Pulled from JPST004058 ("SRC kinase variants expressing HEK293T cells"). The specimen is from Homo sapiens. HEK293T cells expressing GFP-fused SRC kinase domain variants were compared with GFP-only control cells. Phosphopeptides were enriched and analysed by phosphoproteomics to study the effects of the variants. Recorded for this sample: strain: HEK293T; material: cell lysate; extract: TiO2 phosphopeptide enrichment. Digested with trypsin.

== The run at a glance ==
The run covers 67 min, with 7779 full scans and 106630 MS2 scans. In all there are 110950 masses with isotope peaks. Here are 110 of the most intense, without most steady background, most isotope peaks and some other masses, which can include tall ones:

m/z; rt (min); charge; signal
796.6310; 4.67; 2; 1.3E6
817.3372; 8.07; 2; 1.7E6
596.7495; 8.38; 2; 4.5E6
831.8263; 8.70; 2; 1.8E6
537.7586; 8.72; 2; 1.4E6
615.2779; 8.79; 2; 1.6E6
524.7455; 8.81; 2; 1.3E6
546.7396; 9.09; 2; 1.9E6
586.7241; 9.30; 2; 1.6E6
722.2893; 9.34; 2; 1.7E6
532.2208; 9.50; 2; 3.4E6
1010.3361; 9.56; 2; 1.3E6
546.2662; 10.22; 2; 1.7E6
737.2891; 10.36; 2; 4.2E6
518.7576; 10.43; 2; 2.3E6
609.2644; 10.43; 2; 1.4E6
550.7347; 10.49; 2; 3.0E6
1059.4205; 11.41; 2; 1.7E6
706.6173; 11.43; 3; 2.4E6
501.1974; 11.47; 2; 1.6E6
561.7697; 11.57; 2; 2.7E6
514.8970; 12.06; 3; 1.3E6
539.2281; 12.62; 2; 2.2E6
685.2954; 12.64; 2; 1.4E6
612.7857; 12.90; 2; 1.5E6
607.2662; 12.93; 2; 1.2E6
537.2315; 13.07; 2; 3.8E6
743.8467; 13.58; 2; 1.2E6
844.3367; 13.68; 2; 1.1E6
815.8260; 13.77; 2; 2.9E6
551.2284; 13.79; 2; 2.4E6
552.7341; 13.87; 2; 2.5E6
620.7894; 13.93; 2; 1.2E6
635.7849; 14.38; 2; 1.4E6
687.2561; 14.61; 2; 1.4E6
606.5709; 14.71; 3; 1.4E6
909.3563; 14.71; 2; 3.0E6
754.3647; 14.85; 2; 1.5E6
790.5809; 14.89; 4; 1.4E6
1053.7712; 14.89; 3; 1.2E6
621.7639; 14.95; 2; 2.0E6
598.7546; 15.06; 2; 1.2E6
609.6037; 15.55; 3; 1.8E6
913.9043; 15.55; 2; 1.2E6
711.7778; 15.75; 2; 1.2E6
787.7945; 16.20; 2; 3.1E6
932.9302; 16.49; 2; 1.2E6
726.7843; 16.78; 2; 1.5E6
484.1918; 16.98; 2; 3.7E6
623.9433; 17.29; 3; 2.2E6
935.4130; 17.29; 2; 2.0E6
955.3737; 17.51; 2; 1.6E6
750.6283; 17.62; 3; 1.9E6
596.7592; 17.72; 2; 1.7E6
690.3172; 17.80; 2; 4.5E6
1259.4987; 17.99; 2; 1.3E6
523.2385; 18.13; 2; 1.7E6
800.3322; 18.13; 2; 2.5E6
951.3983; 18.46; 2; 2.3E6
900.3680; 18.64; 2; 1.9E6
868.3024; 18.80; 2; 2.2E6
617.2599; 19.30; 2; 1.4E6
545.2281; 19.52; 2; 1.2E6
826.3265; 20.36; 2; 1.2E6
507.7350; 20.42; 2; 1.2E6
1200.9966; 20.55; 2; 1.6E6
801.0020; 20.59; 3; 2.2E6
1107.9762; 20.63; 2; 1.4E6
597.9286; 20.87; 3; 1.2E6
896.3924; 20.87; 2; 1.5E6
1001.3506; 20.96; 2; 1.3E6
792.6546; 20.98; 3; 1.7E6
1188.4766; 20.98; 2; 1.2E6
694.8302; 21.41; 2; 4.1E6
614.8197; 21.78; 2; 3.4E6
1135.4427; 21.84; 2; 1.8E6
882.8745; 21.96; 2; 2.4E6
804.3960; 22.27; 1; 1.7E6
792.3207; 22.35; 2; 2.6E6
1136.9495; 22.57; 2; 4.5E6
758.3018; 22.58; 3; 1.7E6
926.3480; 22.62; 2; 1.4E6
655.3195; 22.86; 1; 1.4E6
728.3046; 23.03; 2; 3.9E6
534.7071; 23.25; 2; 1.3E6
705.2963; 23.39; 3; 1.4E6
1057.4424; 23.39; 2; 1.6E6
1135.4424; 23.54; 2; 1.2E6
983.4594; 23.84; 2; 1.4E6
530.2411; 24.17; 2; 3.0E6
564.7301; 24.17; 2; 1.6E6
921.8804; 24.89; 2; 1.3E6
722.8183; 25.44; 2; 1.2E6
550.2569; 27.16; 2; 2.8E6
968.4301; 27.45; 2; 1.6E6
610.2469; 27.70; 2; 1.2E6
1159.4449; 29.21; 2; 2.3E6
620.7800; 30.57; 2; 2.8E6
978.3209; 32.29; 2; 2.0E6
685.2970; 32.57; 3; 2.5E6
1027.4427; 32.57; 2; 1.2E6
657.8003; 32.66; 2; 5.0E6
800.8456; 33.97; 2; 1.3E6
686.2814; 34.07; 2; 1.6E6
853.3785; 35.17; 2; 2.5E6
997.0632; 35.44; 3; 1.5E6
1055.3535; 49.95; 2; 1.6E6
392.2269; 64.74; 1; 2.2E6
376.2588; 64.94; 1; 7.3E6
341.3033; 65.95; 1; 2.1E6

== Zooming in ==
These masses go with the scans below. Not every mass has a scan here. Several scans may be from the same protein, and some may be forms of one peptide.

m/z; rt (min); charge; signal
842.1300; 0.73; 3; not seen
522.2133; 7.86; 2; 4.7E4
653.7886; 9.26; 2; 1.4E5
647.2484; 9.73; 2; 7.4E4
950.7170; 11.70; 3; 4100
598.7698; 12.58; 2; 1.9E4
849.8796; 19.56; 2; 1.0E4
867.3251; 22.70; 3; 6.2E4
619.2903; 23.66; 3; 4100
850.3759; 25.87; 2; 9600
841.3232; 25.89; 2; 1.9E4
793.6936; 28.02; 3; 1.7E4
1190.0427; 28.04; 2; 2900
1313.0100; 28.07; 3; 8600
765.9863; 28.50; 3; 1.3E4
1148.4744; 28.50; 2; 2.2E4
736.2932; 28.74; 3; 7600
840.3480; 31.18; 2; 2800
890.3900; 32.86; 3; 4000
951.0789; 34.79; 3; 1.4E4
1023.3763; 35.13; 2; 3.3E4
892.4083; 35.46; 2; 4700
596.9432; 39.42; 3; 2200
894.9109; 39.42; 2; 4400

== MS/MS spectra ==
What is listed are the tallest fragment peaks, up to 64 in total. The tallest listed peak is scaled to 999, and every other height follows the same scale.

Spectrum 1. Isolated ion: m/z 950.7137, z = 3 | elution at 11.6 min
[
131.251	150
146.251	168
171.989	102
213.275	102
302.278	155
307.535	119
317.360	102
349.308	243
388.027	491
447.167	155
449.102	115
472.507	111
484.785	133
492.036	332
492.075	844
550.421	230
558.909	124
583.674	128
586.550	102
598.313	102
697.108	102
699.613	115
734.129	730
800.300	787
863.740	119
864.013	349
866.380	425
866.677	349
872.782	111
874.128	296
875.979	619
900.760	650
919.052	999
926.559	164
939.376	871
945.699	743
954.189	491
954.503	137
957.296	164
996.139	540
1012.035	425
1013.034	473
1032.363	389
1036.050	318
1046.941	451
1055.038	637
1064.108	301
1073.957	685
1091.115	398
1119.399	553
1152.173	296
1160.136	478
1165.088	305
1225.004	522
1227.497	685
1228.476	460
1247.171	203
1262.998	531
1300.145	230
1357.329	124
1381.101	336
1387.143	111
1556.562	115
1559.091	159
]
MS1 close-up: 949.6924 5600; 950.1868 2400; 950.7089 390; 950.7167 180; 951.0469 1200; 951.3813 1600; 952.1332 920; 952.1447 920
Best candidate: TKSPPASSAASADQHS[+79.9663]QSGSSS[+79.9663]DNTER (less likely, 10%); else TKSPPASSAASADQHS[+79.9663]QSGSS[+79.9663]SDNTER (less likely, 10%); else T[+79.9663]KSPPASSAASADQHSQSGSSS[+79.9663]DNTER (less likely, 5%); else T[+79.9663]KSPPASSAASADQHSQSGSS[+79.9663]SDNTER (less likely, 5%); else none of these (more likely than not, 70%)
From: YY1-associated factor 2 (YAF2, Q8IY57), if the peptide is right
Fragment annotation (first sequence): 866.380 b17++; 1032.363 y9; 1119.399 y10; 1225.004 b25-H3PO4++

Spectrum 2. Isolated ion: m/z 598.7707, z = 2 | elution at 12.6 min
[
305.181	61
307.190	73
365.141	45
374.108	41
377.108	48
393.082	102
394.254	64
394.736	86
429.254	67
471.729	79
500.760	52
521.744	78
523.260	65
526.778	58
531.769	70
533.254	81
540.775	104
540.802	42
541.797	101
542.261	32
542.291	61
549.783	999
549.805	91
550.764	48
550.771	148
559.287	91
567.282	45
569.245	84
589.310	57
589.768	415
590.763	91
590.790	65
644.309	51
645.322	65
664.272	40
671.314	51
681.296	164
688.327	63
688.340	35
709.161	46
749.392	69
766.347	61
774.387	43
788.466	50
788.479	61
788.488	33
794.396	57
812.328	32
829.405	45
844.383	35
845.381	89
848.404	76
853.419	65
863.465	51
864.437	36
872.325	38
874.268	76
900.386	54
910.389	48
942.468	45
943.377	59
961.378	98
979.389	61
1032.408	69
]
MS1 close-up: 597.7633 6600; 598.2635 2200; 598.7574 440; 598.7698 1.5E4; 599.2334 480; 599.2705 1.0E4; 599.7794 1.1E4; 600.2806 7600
Best candidate: RPAS[+79.9663]GDDLSAK (almost certain, 99%)
From: DCN1-like protein 4 (DCUN1D4, Q92564)
Fragment annotation: 305.181 y3; 307.190 b3-H2O; 471.729 y10-H3PO4++; 549.783 parent-H3PO4++; 589.768 parent-H2O++; 681.296 b7-H3PO4; 688.327 y7-NH3; 872.325 y8; 942.468 y10-H3PO4; 943.377 y9; 961.378 b9-H2O; 979.389 b9; 1032.408 b10-H2O

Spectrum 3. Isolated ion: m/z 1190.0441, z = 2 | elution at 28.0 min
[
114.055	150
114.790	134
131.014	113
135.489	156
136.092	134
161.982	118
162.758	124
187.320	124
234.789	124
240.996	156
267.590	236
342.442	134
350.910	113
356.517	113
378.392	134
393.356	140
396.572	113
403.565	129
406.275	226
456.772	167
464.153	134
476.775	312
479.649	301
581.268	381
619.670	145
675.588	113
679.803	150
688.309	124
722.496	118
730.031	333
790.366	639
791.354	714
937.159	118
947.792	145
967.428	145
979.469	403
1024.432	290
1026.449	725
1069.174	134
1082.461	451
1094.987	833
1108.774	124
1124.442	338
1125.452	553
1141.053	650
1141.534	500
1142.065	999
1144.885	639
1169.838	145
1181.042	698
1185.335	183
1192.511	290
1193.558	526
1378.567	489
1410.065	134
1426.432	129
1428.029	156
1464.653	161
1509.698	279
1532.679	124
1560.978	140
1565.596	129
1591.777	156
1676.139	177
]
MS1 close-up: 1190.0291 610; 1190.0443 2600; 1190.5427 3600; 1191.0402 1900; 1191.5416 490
Best candidate: NDHLTSTTSS[+79.9663]PGVIVPESSENK (less likely, 25%); else NDHLTSTTS[+79.9663]SPGVIVPESSENK (less likely, 15%); else NDHLTS[+79.9663]TTSSPGVIVPESSENK (less likely, 5%); else NDHLTSTT[+79.9663]SSPGVIVPESSENK (less likely, 5%); else none of these (about even, 50%)
From: Geminin (GMNN, O75496), if the peptide is right
Fragment annotation (first sequence): 581.268 b5; 790.366 y7; 1026.449 b10-H3PO4; 1124.442 b10; 1141.053 parent-H3PO4++; 1181.042 parent-H2O++; 1509.698 y14

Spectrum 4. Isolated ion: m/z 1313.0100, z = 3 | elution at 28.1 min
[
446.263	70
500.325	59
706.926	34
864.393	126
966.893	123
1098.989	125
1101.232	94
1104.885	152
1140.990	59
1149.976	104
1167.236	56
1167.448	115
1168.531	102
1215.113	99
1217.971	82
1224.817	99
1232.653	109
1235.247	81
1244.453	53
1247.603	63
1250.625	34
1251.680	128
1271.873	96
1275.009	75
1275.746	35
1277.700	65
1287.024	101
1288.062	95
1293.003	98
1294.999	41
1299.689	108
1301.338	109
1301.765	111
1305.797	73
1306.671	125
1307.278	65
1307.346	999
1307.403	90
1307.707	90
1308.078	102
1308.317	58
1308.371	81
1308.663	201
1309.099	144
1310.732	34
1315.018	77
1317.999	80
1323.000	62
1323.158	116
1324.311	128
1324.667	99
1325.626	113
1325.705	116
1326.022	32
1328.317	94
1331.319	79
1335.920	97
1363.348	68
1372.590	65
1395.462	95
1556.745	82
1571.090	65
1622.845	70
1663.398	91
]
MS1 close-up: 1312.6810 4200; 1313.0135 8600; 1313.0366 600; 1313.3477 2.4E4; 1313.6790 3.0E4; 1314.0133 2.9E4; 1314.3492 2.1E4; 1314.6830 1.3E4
Best candidate: unassigned

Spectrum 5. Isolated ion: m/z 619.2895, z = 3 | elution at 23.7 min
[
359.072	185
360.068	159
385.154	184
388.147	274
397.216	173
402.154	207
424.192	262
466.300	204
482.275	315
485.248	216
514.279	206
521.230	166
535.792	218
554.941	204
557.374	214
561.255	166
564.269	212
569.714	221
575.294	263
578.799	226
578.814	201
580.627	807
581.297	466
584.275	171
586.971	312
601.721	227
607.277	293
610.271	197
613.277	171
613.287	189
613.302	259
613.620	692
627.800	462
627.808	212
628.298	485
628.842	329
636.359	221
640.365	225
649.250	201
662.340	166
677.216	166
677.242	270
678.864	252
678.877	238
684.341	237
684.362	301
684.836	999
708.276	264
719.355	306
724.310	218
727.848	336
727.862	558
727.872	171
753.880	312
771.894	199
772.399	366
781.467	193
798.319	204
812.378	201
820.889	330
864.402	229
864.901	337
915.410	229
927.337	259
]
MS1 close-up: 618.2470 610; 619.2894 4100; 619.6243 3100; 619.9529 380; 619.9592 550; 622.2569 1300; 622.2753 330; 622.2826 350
Best candidate: QSGESLSSTALGT[+79.9663]PERR (about even, 55%); else QSGESLSS[+79.9663]TALGTPERR (less likely, 15%); else QSGESLS[+79.9663]STALGTPERR (less likely, 5%); else QSGESLSST[+79.9663]ALGTPERR (less likely, 5%)
From: Transcription factor SOX-5 (SOX5, P35711)
Fragment annotation (first sequence): 402.154 b4; 578.814 y11-H3PO4++; 584.275 y10++; 613.287 parent-H2O+++; 613.620 parent-NH3+++; 627.800 y11++; 628.298 y11++ iso1; 640.365 y5-H3PO4; 678.864 y13-H3PO4++; 684.341 y12++; 719.355 y13-NH3++; 727.848 y13++; 771.894 y15-H3PO4++; 772.399 y15-H3PO4++ iso1; 812.378 y15-NH3++; 820.889 y15++; 864.402 y16++; 864.901 y16++ iso1

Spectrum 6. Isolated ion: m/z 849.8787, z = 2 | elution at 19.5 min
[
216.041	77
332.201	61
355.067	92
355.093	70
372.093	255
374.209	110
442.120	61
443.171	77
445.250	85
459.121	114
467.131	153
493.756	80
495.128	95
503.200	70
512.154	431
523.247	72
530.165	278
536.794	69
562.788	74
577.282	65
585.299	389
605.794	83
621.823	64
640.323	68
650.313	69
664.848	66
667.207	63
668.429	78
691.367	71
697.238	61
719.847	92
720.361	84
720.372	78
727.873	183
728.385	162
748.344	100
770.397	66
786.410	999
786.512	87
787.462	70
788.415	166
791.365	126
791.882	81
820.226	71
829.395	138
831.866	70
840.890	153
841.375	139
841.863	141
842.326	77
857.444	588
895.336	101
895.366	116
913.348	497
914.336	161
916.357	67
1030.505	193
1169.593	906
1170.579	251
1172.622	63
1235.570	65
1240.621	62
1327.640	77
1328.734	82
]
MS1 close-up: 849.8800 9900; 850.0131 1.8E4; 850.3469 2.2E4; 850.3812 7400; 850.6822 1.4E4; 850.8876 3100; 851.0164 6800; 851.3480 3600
Best candidate: Y[+79.9663]QSAPSQAPGNTIER (highly likely, 90%)
From: Spermatogenesis-associated serine-rich protein 2 (SPATS2, Q86XZ4)
Fragment annotation: 216.041 a1; 355.067 b2-NH3; 372.093 b2; 459.121 b3; 512.154 b4-H2O; 530.165 b4; 585.299 y11++; 719.847 y14-NH3++; 786.410 y7; 841.375 parent-NH3++; 857.444 y8; 895.336 b8-H2O; 913.348 b8; 1169.593 y11; 1240.621 y12; 1327.640 y13

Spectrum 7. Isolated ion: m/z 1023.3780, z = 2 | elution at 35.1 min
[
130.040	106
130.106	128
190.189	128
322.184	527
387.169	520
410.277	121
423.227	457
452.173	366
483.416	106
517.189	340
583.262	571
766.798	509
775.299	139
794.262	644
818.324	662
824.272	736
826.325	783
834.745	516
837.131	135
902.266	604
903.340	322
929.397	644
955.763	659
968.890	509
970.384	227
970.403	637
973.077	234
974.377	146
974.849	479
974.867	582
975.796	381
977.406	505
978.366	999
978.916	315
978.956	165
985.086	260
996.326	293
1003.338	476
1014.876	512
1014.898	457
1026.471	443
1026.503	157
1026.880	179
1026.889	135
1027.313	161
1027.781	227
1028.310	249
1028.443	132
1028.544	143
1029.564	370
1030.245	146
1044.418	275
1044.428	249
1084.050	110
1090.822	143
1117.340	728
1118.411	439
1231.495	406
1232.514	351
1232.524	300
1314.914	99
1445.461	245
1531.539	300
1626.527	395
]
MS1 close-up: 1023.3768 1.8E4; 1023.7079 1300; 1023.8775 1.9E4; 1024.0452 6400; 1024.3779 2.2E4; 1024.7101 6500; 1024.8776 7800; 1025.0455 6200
Best candidate: PSSDEGY[+79.9663]WDC[+57.0215]SVC[+57.0215]TFR (about even, 50%); else none of these (about even, 50%)
From: YY1-associated factor 2 (YAF2, Q8IY57), if the peptide is right
Fragment annotation: 322.184 y2; 423.227 y3; 583.262 y4; 929.397 y7; 974.377 parent-H3PO4++; 974.849 y15++; 1014.876 parent-NH3++; 1044.428 y8; 1117.340 b9; 1445.461 b12-H2O

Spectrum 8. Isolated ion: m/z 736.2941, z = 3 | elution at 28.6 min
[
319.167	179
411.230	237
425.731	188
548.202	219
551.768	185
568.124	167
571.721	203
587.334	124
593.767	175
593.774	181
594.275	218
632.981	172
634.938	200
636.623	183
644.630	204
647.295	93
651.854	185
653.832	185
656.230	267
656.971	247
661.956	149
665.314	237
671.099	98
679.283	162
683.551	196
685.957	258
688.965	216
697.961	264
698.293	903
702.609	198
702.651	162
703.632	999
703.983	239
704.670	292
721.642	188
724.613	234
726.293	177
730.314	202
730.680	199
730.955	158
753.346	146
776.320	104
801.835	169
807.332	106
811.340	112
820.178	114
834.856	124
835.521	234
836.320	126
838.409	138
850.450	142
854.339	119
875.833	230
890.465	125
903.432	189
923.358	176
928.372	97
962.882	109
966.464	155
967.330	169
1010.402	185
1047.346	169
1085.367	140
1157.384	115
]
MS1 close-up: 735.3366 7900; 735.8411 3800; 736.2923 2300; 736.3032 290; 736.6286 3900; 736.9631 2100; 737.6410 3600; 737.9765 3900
Best candidate: TSDGKS[+79.9663]PTS[+79.9663]PTS[+79.9663]PHMPALR (about even, 40%); else TS[+79.9663]DGKSPTS[+79.9663]PTS[+79.9663]PHMPALR (less likely, 10%); else none of these (about even, 50%)
From: Transcription factor SOX-5 (SOX5, P35711), if the peptide is right
Fragment annotation (first sequence): 411.230 y7++; 587.334 y5; 593.774 y10++; 594.275 y10++ iso1; 656.230 b6; 702.609 y18+++; 703.632 parent-H3PO4+++; 776.320 y13++; 836.320 b8-H2O; 854.339 b8; 875.833 b16-H3PO4++; 890.465 y8-H3PO4; 923.358 b9-H3PO4

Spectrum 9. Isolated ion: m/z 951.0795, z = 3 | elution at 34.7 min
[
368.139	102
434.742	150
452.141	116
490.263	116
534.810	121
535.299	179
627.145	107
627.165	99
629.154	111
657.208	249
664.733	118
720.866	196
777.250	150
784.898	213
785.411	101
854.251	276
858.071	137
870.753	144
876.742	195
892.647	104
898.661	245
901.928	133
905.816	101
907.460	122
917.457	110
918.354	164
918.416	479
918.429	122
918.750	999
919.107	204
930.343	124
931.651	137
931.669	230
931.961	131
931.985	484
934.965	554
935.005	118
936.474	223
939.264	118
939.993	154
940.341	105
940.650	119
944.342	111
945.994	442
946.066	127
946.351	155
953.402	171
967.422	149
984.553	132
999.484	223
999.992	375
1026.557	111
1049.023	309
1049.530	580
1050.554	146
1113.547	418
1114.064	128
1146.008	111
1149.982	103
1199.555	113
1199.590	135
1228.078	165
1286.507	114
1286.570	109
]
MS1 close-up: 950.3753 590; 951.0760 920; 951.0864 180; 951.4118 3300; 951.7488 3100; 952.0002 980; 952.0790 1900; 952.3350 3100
Best candidate: S[+79.9663]GGDGGDEVEGSGVGAGEGETVQHFPLAR (highly likely, 90%)
From: Zinc finger and BTB domain-containing protein 10 (ZBTB10, Q96DT7)
Fragment annotation: 434.742 y7++; 534.810 y9++; 657.208 b8-H3PO4; 720.866 y13++; 784.898 y15++; 854.251 b9; 918.416 parent-H3PO4+++; 918.750 parent-H3PO4+++ iso1; 934.965 y19++; 999.484 y20++; 999.992 y20++ iso1; 1049.023 y21++; 1049.530 y21++ iso1; 1113.547 y22++; 1199.555 y24++; 1228.078 y25++

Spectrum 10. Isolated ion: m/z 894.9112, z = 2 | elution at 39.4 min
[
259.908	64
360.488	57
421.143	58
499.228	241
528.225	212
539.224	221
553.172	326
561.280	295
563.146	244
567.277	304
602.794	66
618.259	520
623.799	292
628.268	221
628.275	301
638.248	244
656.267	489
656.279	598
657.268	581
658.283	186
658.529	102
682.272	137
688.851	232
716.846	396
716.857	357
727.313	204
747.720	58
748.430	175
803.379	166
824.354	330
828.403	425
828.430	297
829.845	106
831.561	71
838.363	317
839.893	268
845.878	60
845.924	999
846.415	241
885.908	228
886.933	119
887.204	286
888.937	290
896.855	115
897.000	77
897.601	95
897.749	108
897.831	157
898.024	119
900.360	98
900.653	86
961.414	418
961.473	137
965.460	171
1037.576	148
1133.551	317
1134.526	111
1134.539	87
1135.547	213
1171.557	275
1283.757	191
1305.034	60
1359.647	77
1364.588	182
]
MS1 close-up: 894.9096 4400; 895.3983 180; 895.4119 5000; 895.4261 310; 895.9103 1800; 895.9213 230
Best candidate: LY[+79.9663]GLEPAHPLLY[+79.9663]SR (highly likely, 90%)
From: Probable fibrosin-1 (FBRS, Q9HAH7)
Fragment annotation: 567.277 y9++; 618.259 y4; 628.275 a5; 638.248 b5-H2O; 656.267 b5; 716.857 y12++; 824.354 b7; 828.403 y6; 829.845 y13-NH3++; 838.363 y13++; 845.924 parent-H3PO4++; 885.908 parent-H2O++; 961.414 b8; 965.460 y7; 1133.551 y9; 1171.557 b10

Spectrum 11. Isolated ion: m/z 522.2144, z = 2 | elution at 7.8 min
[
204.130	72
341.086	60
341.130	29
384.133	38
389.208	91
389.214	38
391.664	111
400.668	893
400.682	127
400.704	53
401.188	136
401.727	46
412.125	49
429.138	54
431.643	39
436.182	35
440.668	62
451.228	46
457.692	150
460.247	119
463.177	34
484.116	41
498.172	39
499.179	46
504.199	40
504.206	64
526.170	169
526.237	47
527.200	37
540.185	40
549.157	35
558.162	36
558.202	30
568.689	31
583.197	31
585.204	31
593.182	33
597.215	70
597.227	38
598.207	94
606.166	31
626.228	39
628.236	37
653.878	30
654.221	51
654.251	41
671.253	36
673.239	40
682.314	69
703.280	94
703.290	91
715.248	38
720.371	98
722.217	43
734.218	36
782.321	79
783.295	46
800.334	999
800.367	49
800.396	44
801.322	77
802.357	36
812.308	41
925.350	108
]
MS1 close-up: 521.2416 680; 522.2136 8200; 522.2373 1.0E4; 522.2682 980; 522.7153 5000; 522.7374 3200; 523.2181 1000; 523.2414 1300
Best candidate: ENPY[+79.9663]ANAGK (almost certain, 99%)
From: Pre-mRNA-splicing factor SLU7 (SLU7, O95391)
Fragment annotation: 204.130 y2; 341.086 int PY[+79.9663]; 389.214 y4; 400.668 y7++; 412.125 int PY[+79.9663]A; 457.692 y8++; 460.247 y5; 526.170 int NPY[+79.9663]A; 703.280 y6; 783.295 y7-NH3; 800.334 y7

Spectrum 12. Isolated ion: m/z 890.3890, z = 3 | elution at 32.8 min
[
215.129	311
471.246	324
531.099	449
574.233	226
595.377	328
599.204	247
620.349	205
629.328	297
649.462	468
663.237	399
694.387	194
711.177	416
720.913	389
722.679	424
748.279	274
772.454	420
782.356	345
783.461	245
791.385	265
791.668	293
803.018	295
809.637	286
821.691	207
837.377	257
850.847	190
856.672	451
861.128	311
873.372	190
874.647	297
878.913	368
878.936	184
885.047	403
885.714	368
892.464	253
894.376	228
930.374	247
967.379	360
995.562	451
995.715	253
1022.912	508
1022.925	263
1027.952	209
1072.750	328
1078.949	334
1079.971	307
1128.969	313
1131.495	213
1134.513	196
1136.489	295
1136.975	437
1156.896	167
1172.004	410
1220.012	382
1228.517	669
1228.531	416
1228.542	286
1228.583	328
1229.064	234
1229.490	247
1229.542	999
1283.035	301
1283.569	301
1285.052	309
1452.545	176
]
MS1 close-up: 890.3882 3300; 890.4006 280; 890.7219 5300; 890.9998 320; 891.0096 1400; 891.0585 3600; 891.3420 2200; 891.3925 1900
Best candidate: NVNANLLAEAGTSQDGGDAGTS[+79.9663]HDFK (less likely, 35%); else NVNANLLAEAGTSQDGGDAGT[+79.9663]SHDFK (less likely, 15%); else NVNANLLAEAGTS[+79.9663]QDGGDAGTSHDFK (less likely, 5%); else none of these (about even, 45%)
From: Zinc finger and BTB domain-containing protein 10 (ZBTB10, Q96DT7), if the peptide is right
Fragment annotation (first sequence): 930.374 y18++; 1078.949 y21++; 1220.012 y24-NH3++; 1228.517 y24++; 1229.064 y25-H3PO4++

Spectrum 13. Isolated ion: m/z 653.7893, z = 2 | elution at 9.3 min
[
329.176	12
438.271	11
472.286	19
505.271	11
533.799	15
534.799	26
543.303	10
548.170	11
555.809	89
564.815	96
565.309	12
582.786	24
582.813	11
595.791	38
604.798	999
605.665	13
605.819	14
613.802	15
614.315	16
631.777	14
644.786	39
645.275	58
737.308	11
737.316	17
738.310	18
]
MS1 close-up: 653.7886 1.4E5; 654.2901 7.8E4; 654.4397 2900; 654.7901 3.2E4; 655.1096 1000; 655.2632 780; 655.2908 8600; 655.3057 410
Best candidate: GLTGS[+79.9663]PGSPGPDGK (less likely, 35%); else GLTGSPGS[+79.9663]PGPDGK (less likely, 25%); else none of these (about even, 40%)
From: Collagen alpha-1(I) chain (COL1A1, P02452), if the peptide is right
Fragment annotation (first sequence): 329.176 b4; 604.798 parent-H3PO4++; 644.786 parent-H2O++; 645.275 parent-NH3++

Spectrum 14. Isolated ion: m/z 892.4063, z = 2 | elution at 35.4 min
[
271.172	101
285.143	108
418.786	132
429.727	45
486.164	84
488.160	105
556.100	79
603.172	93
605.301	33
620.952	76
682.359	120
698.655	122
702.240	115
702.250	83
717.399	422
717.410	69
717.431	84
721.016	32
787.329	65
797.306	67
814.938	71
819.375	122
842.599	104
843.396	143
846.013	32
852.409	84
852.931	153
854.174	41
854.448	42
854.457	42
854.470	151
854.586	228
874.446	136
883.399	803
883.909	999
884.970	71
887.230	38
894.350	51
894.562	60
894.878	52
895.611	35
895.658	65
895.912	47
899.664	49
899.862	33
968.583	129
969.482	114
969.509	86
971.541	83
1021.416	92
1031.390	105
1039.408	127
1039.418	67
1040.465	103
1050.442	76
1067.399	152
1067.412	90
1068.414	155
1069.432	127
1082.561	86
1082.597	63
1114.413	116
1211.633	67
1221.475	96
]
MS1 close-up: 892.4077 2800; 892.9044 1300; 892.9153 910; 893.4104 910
Best candidate: EVTY[+79.9663]ELDHPGFQIR (more likely than not, 80%); else EVT[+79.9663]YELDHPGFQIR (less likely, 5%)
From: CCR4-NOT transcription complex subunit 1 (CNOT1, A5YKK6)
Fragment annotation (first sequence): 271.172 y2-NH3; 486.164 int Y[+79.9663]EL; 702.240 b5; 717.410 y6; 797.306 b6-H2O; 819.375 y13-NH3++; 854.457 y7; 883.399 parent-H2O++; 883.909 parent-NH3++; 969.482 y8; 1039.408 a8; 1067.412 b8; 1082.561 y9; 1211.633 y10; 1221.475 b10

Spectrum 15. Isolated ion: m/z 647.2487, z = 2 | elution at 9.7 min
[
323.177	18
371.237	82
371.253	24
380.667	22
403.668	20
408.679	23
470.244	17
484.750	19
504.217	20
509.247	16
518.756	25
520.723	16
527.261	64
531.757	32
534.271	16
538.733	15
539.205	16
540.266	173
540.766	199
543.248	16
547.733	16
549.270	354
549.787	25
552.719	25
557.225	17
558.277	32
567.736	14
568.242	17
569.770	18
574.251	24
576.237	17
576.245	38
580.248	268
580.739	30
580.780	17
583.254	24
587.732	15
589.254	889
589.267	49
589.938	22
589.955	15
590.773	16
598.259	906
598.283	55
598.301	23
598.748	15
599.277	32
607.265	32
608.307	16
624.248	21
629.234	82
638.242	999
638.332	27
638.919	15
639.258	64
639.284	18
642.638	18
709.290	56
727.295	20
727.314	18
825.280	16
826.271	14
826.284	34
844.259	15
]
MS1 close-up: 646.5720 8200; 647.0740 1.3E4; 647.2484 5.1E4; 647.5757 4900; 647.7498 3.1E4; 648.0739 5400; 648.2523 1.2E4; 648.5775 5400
Best candidate: ESS[+79.9663]RDTS[+79.9663]PVR (about even, 50%); else ES[+79.9663]SRDTS[+79.9663]PVR (less likely, 25%); else ESS[+79.9663]RDT[+79.9663]SPVR (less likely, 5%); else none of these (less likely, 20%)
From: CLIP-associating protein 2 (CLASP2, O75122)
Fragment annotation (first sequence): 371.237 y3; 539.205 y8++; 557.225 b5-H3PO4; 598.259 parent-H3PO4++; 638.242 parent-H2O++; 639.284 y5; 825.280 b7-H3PO4

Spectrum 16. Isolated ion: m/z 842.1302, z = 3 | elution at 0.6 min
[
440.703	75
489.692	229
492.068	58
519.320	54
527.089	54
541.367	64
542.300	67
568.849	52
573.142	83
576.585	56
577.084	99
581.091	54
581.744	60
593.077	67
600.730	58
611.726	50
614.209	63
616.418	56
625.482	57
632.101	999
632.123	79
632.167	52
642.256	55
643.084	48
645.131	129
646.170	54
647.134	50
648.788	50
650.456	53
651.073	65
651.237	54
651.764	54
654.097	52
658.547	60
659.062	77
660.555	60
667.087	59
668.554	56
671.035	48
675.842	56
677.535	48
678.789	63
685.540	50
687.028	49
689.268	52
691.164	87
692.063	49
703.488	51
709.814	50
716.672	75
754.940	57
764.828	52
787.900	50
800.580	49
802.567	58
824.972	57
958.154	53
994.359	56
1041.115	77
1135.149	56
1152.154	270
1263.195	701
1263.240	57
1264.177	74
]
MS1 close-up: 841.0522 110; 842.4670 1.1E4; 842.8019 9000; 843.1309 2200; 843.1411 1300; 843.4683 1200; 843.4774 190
Best candidate: no reliable match

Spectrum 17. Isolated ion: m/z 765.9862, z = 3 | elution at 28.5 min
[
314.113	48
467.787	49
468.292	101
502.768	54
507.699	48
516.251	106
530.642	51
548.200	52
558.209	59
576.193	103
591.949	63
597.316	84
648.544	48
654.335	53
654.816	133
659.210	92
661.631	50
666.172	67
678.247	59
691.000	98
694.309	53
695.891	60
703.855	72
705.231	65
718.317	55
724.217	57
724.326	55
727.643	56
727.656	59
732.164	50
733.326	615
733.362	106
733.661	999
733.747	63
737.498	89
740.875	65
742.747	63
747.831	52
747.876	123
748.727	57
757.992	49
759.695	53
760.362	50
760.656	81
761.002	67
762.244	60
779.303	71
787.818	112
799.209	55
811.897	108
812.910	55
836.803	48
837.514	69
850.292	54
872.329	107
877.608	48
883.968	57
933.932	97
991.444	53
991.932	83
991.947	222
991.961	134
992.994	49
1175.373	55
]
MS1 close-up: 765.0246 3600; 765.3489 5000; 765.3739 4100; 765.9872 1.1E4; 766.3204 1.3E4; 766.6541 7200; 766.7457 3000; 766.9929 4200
Best candidate: S[+79.9663]FDDEESVDGNRPSSAASAFK (highly likely, 85%); else none of these (less likely, 15%)
From: CLIP-associating protein 2 (CLASP2, O75122)
Fragment annotation: 502.768 y10-NH3++; 576.193 b5-H3PO4; 703.855 y14++; 705.231 b6-H3PO4; 733.326 parent-H3PO4+++; 733.661 parent-H3PO4+++ iso1; 811.897 y16++; 933.932 y18++; 991.444 y19++

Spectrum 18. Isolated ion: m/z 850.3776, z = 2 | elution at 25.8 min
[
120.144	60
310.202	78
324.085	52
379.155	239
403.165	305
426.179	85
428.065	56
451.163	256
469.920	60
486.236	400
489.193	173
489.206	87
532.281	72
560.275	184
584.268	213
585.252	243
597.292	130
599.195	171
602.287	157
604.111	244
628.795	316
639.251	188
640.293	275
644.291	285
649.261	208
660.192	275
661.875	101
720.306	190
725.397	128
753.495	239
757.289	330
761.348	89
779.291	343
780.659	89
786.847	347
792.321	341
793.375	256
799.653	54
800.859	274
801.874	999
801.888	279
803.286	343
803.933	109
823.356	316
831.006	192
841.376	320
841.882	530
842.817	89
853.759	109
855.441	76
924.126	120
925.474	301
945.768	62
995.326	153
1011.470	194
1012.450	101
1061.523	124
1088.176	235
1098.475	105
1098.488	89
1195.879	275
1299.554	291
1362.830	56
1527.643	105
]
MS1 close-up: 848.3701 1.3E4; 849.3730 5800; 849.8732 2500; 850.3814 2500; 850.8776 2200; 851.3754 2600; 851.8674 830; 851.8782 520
Best candidate: QSGESLSSTALGT[+79.9663]PER (highly likely, 90%)
From: Transcription factor SOX-5 (SOX5, P35711)
Fragment annotation: 489.193 b5; 584.268 b6-H2O; 585.252 b6-NH3; 597.292 y11-H2O++; 602.287 b6; 639.251 y5; 725.397 y7-H3PO4; 823.356 y7; 841.376 parent-H2O++; 841.882 parent-NH3++; 1011.470 y9; 1061.523 b11; 1098.488 y10; 1299.554 b13

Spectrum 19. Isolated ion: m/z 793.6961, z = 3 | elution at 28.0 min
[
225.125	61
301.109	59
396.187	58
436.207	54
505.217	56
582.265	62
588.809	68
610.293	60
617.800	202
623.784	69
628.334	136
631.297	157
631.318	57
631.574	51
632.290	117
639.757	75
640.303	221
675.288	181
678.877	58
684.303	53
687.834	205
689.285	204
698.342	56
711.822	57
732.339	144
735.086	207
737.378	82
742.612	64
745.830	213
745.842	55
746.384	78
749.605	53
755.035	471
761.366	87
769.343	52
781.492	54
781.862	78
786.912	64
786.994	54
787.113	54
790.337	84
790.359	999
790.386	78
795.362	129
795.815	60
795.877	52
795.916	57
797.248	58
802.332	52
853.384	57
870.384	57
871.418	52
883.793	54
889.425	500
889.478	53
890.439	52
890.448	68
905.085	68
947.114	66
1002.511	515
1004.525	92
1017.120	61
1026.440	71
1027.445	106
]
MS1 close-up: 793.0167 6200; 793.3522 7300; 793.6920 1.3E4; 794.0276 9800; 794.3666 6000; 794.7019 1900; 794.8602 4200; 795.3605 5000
Best candidate: NDHLTSTTSS[+79.9663]PGVIVPESSENK (more likely than not, 65%); else NDHLTSTTS[+79.9663]SPGVIVPESSENK (less likely, 15%); else none of these (less likely, 20%)
From: Geminin (GMNN, O75496)
Fragment annotation (first sequence): 436.207 y8-H2O++; 628.334 y12++; 639.757 b12++; 640.303 b13-H3PO4++; 675.288 y6-H2O; 689.285 b13++; 711.822 y13++; 745.830 b14++; 746.384 b15-H3PO4++; 769.343 b7; 790.359 y7; 795.362 b15++; 870.384 b8; 871.418 y8-H2O; 889.425 y8; 1002.511 y9; 1026.440 b10-H3PO4

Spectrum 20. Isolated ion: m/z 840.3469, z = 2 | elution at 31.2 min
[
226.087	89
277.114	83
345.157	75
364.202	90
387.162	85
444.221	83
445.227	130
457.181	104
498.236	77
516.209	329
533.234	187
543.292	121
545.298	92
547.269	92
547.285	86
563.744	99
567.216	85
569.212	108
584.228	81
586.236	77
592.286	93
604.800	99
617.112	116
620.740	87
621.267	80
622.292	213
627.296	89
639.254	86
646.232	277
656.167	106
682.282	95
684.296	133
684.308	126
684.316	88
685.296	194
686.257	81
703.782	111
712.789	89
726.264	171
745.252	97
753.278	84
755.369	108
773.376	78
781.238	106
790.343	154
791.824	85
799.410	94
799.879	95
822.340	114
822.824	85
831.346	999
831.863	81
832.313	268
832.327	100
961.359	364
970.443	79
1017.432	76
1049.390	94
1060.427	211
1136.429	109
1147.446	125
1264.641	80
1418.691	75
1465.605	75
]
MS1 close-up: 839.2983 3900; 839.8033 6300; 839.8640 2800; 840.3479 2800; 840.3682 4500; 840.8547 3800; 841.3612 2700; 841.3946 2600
Best candidate: QQFESVEWY[+79.9663]NNR (highly likely, 90%)
From: Endoribonuclease Dicer (DICER1, Q9UPY3)
Fragment annotation: 387.162 b3-NH3; 516.209 b4-NH3; 533.234 b4; 646.232 y4; 703.782 y10-NH3++; 831.346 parent-H2O++; 832.313 y5; 961.359 y6; 1017.432 b8-NH3; 1060.427 y7; 1147.446 y8

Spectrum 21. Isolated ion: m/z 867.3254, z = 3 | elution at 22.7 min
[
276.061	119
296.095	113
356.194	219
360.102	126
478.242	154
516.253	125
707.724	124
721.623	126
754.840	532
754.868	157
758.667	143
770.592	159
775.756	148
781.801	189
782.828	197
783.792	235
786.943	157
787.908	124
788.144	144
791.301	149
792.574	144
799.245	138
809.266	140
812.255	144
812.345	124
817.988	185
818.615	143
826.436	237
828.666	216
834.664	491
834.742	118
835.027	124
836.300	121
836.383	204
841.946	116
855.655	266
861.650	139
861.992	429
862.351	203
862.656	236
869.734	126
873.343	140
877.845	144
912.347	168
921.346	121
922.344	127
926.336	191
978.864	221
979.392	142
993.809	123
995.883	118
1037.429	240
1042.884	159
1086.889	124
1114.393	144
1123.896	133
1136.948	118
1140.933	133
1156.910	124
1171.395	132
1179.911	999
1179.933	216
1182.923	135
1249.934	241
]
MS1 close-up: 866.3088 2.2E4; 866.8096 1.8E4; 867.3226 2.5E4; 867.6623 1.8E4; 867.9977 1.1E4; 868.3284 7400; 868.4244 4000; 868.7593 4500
Best candidate: LQNC[+57.0215]EDEDS[+79.9663]DEDDELDSVQHK (less likely, 35%); else LQNC[+57.0215]EDEDSDEDDELDS[+79.9663]VQHK (less likely, 10%); else none of these (about even, 55%)
From: Striatin-4 (STRN4, Q9NRL3), if the peptide is right
Fragment annotation (first sequence): 356.194 b3; 360.102 int DED; 478.242 y8++; 786.943 y19+++; 826.436 y7; 834.664 parent-H3PO4+++; 861.650 parent-NH3+++; 1042.884 y17++; 1114.393 y18-NH3++; 1171.395 y19-NH3++; 1179.911 y19++

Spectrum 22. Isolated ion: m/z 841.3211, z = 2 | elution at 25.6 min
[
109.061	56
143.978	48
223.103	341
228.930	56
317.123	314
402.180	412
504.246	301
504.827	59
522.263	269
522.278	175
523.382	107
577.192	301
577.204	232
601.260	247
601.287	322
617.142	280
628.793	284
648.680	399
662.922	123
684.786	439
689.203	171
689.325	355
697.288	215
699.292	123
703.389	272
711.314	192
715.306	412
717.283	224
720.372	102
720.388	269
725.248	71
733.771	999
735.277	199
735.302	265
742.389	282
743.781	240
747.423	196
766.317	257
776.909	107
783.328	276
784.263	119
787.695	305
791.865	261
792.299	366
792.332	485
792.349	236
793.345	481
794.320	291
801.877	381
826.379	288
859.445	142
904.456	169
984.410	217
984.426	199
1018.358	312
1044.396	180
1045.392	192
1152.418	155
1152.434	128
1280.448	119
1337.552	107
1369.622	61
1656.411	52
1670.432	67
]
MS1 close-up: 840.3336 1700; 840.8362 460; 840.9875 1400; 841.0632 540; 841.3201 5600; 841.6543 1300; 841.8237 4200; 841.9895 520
Best candidate: SQWES[+79.9663]PS[+79.9663]PTPSYR (highly likely, 95%)
From: Pre-mRNA-splicing factor ATP-dependent RNA helicase PRP16 (DHX38, Q92620)
Fragment annotation: 402.180 b3; 522.263 y4; 684.786 y11-H3PO4++; 697.288 b6-H3PO4; 720.372 y6; 725.248 y11-NH3++; 733.771 y11++; 792.332 parent-H3PO4++; 984.426 y8; 1280.448 y10

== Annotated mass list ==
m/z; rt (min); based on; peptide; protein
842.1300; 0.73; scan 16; unknown; -
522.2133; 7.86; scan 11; ENPY[+79.9663]ANAGK; SLU7
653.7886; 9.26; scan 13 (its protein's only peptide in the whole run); GLTGS[+79.9663]PGSPGPDGK (only a guess); COL1A1, if the peptide is right (rests on one peptide)
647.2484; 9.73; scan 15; ESS[+79.9663]RDTS[+79.9663]PVR (site uncertain); CLASP2
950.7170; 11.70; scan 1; TKSPPASSAASADQHS[+79.9663]QSGSSS[+79.9663]DNTER (only a guess); YAF2, if the peptide is right
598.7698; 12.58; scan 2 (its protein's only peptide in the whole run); RPAS[+79.9663]GDDLSAK; DCUN1D4 (rests on one peptide)
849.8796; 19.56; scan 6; Y[+79.9663]QSAPSQAPGNTIER; SPATS2
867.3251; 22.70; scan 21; LQNC[+57.0215]EDEDS[+79.9663]DEDDELDSVQHK (only a guess); STRN4, if the peptide is right
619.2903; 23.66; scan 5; QSGESLSSTALGT[+79.9663]PERR (site uncertain); SOX5
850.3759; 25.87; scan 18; QSGESLSSTALGT[+79.9663]PER; SOX5
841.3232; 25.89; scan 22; SQWES[+79.9663]PS[+79.9663]PTPSYR; DHX38
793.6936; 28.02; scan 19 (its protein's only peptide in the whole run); NDHLTSTTSS[+79.9663]PGVIVPESSENK (site uncertain); GMNN (rests on one peptide)
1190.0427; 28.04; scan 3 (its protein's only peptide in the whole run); NDHLTSTTSS[+79.9663]PGVIVPESSENK (only a guess); GMNN, if the peptide is right (rests on one peptide)
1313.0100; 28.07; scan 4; unknown; -
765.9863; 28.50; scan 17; S[+79.9663]FDDEESVDGNRPSSAASAFK; CLASP2
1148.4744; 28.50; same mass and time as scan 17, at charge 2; S[+79.9663]FDDEESVDGNRPSSAASAFK; CLASP2
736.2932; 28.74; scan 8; TSDGKS[+79.9663]PTS[+79.9663]PTS[+79.9663]PHMPALR (only a guess); SOX5, if the peptide is right
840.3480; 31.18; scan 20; QQFESVEWY[+79.9663]NNR; DICER1
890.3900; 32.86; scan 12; NVNANLLAEAGTSQDGGDAGTS[+79.9663]HDFK (only a guess); ZBTB10, if the peptide is right
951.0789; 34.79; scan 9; S[+79.9663]GGDGGDEVEGSGVGAGEGETVQHFPLAR; ZBTB10
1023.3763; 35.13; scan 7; PSSDEGY[+79.9663]WDC[+57.0215]SVC[+57.0215]TFR (uncertain); YAF2, if the peptide is right
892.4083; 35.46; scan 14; EVTY[+79.9663]ELDHPGFQIR (site uncertain); CNOT1
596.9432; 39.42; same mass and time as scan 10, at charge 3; LY[+79.9663]GLEPAHPLLY[+79.9663]SR; FBRS
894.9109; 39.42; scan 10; LY[+79.9663]GLEPAHPLLY[+79.9663]SR; FBRS

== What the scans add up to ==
- Scans 5 and 18: 2 peptides of Transcription factor SOX-5 (SOX5, P35711). These scans cover residues 119-135 of its 763 residues. Scan 8 may belong here too.
- Scans 15 and 17: 2 peptides of CLIP-associating protein 2 (CLASP2, O75122). These scans cover residues 8-28 and 535-544 of its 1294 residues.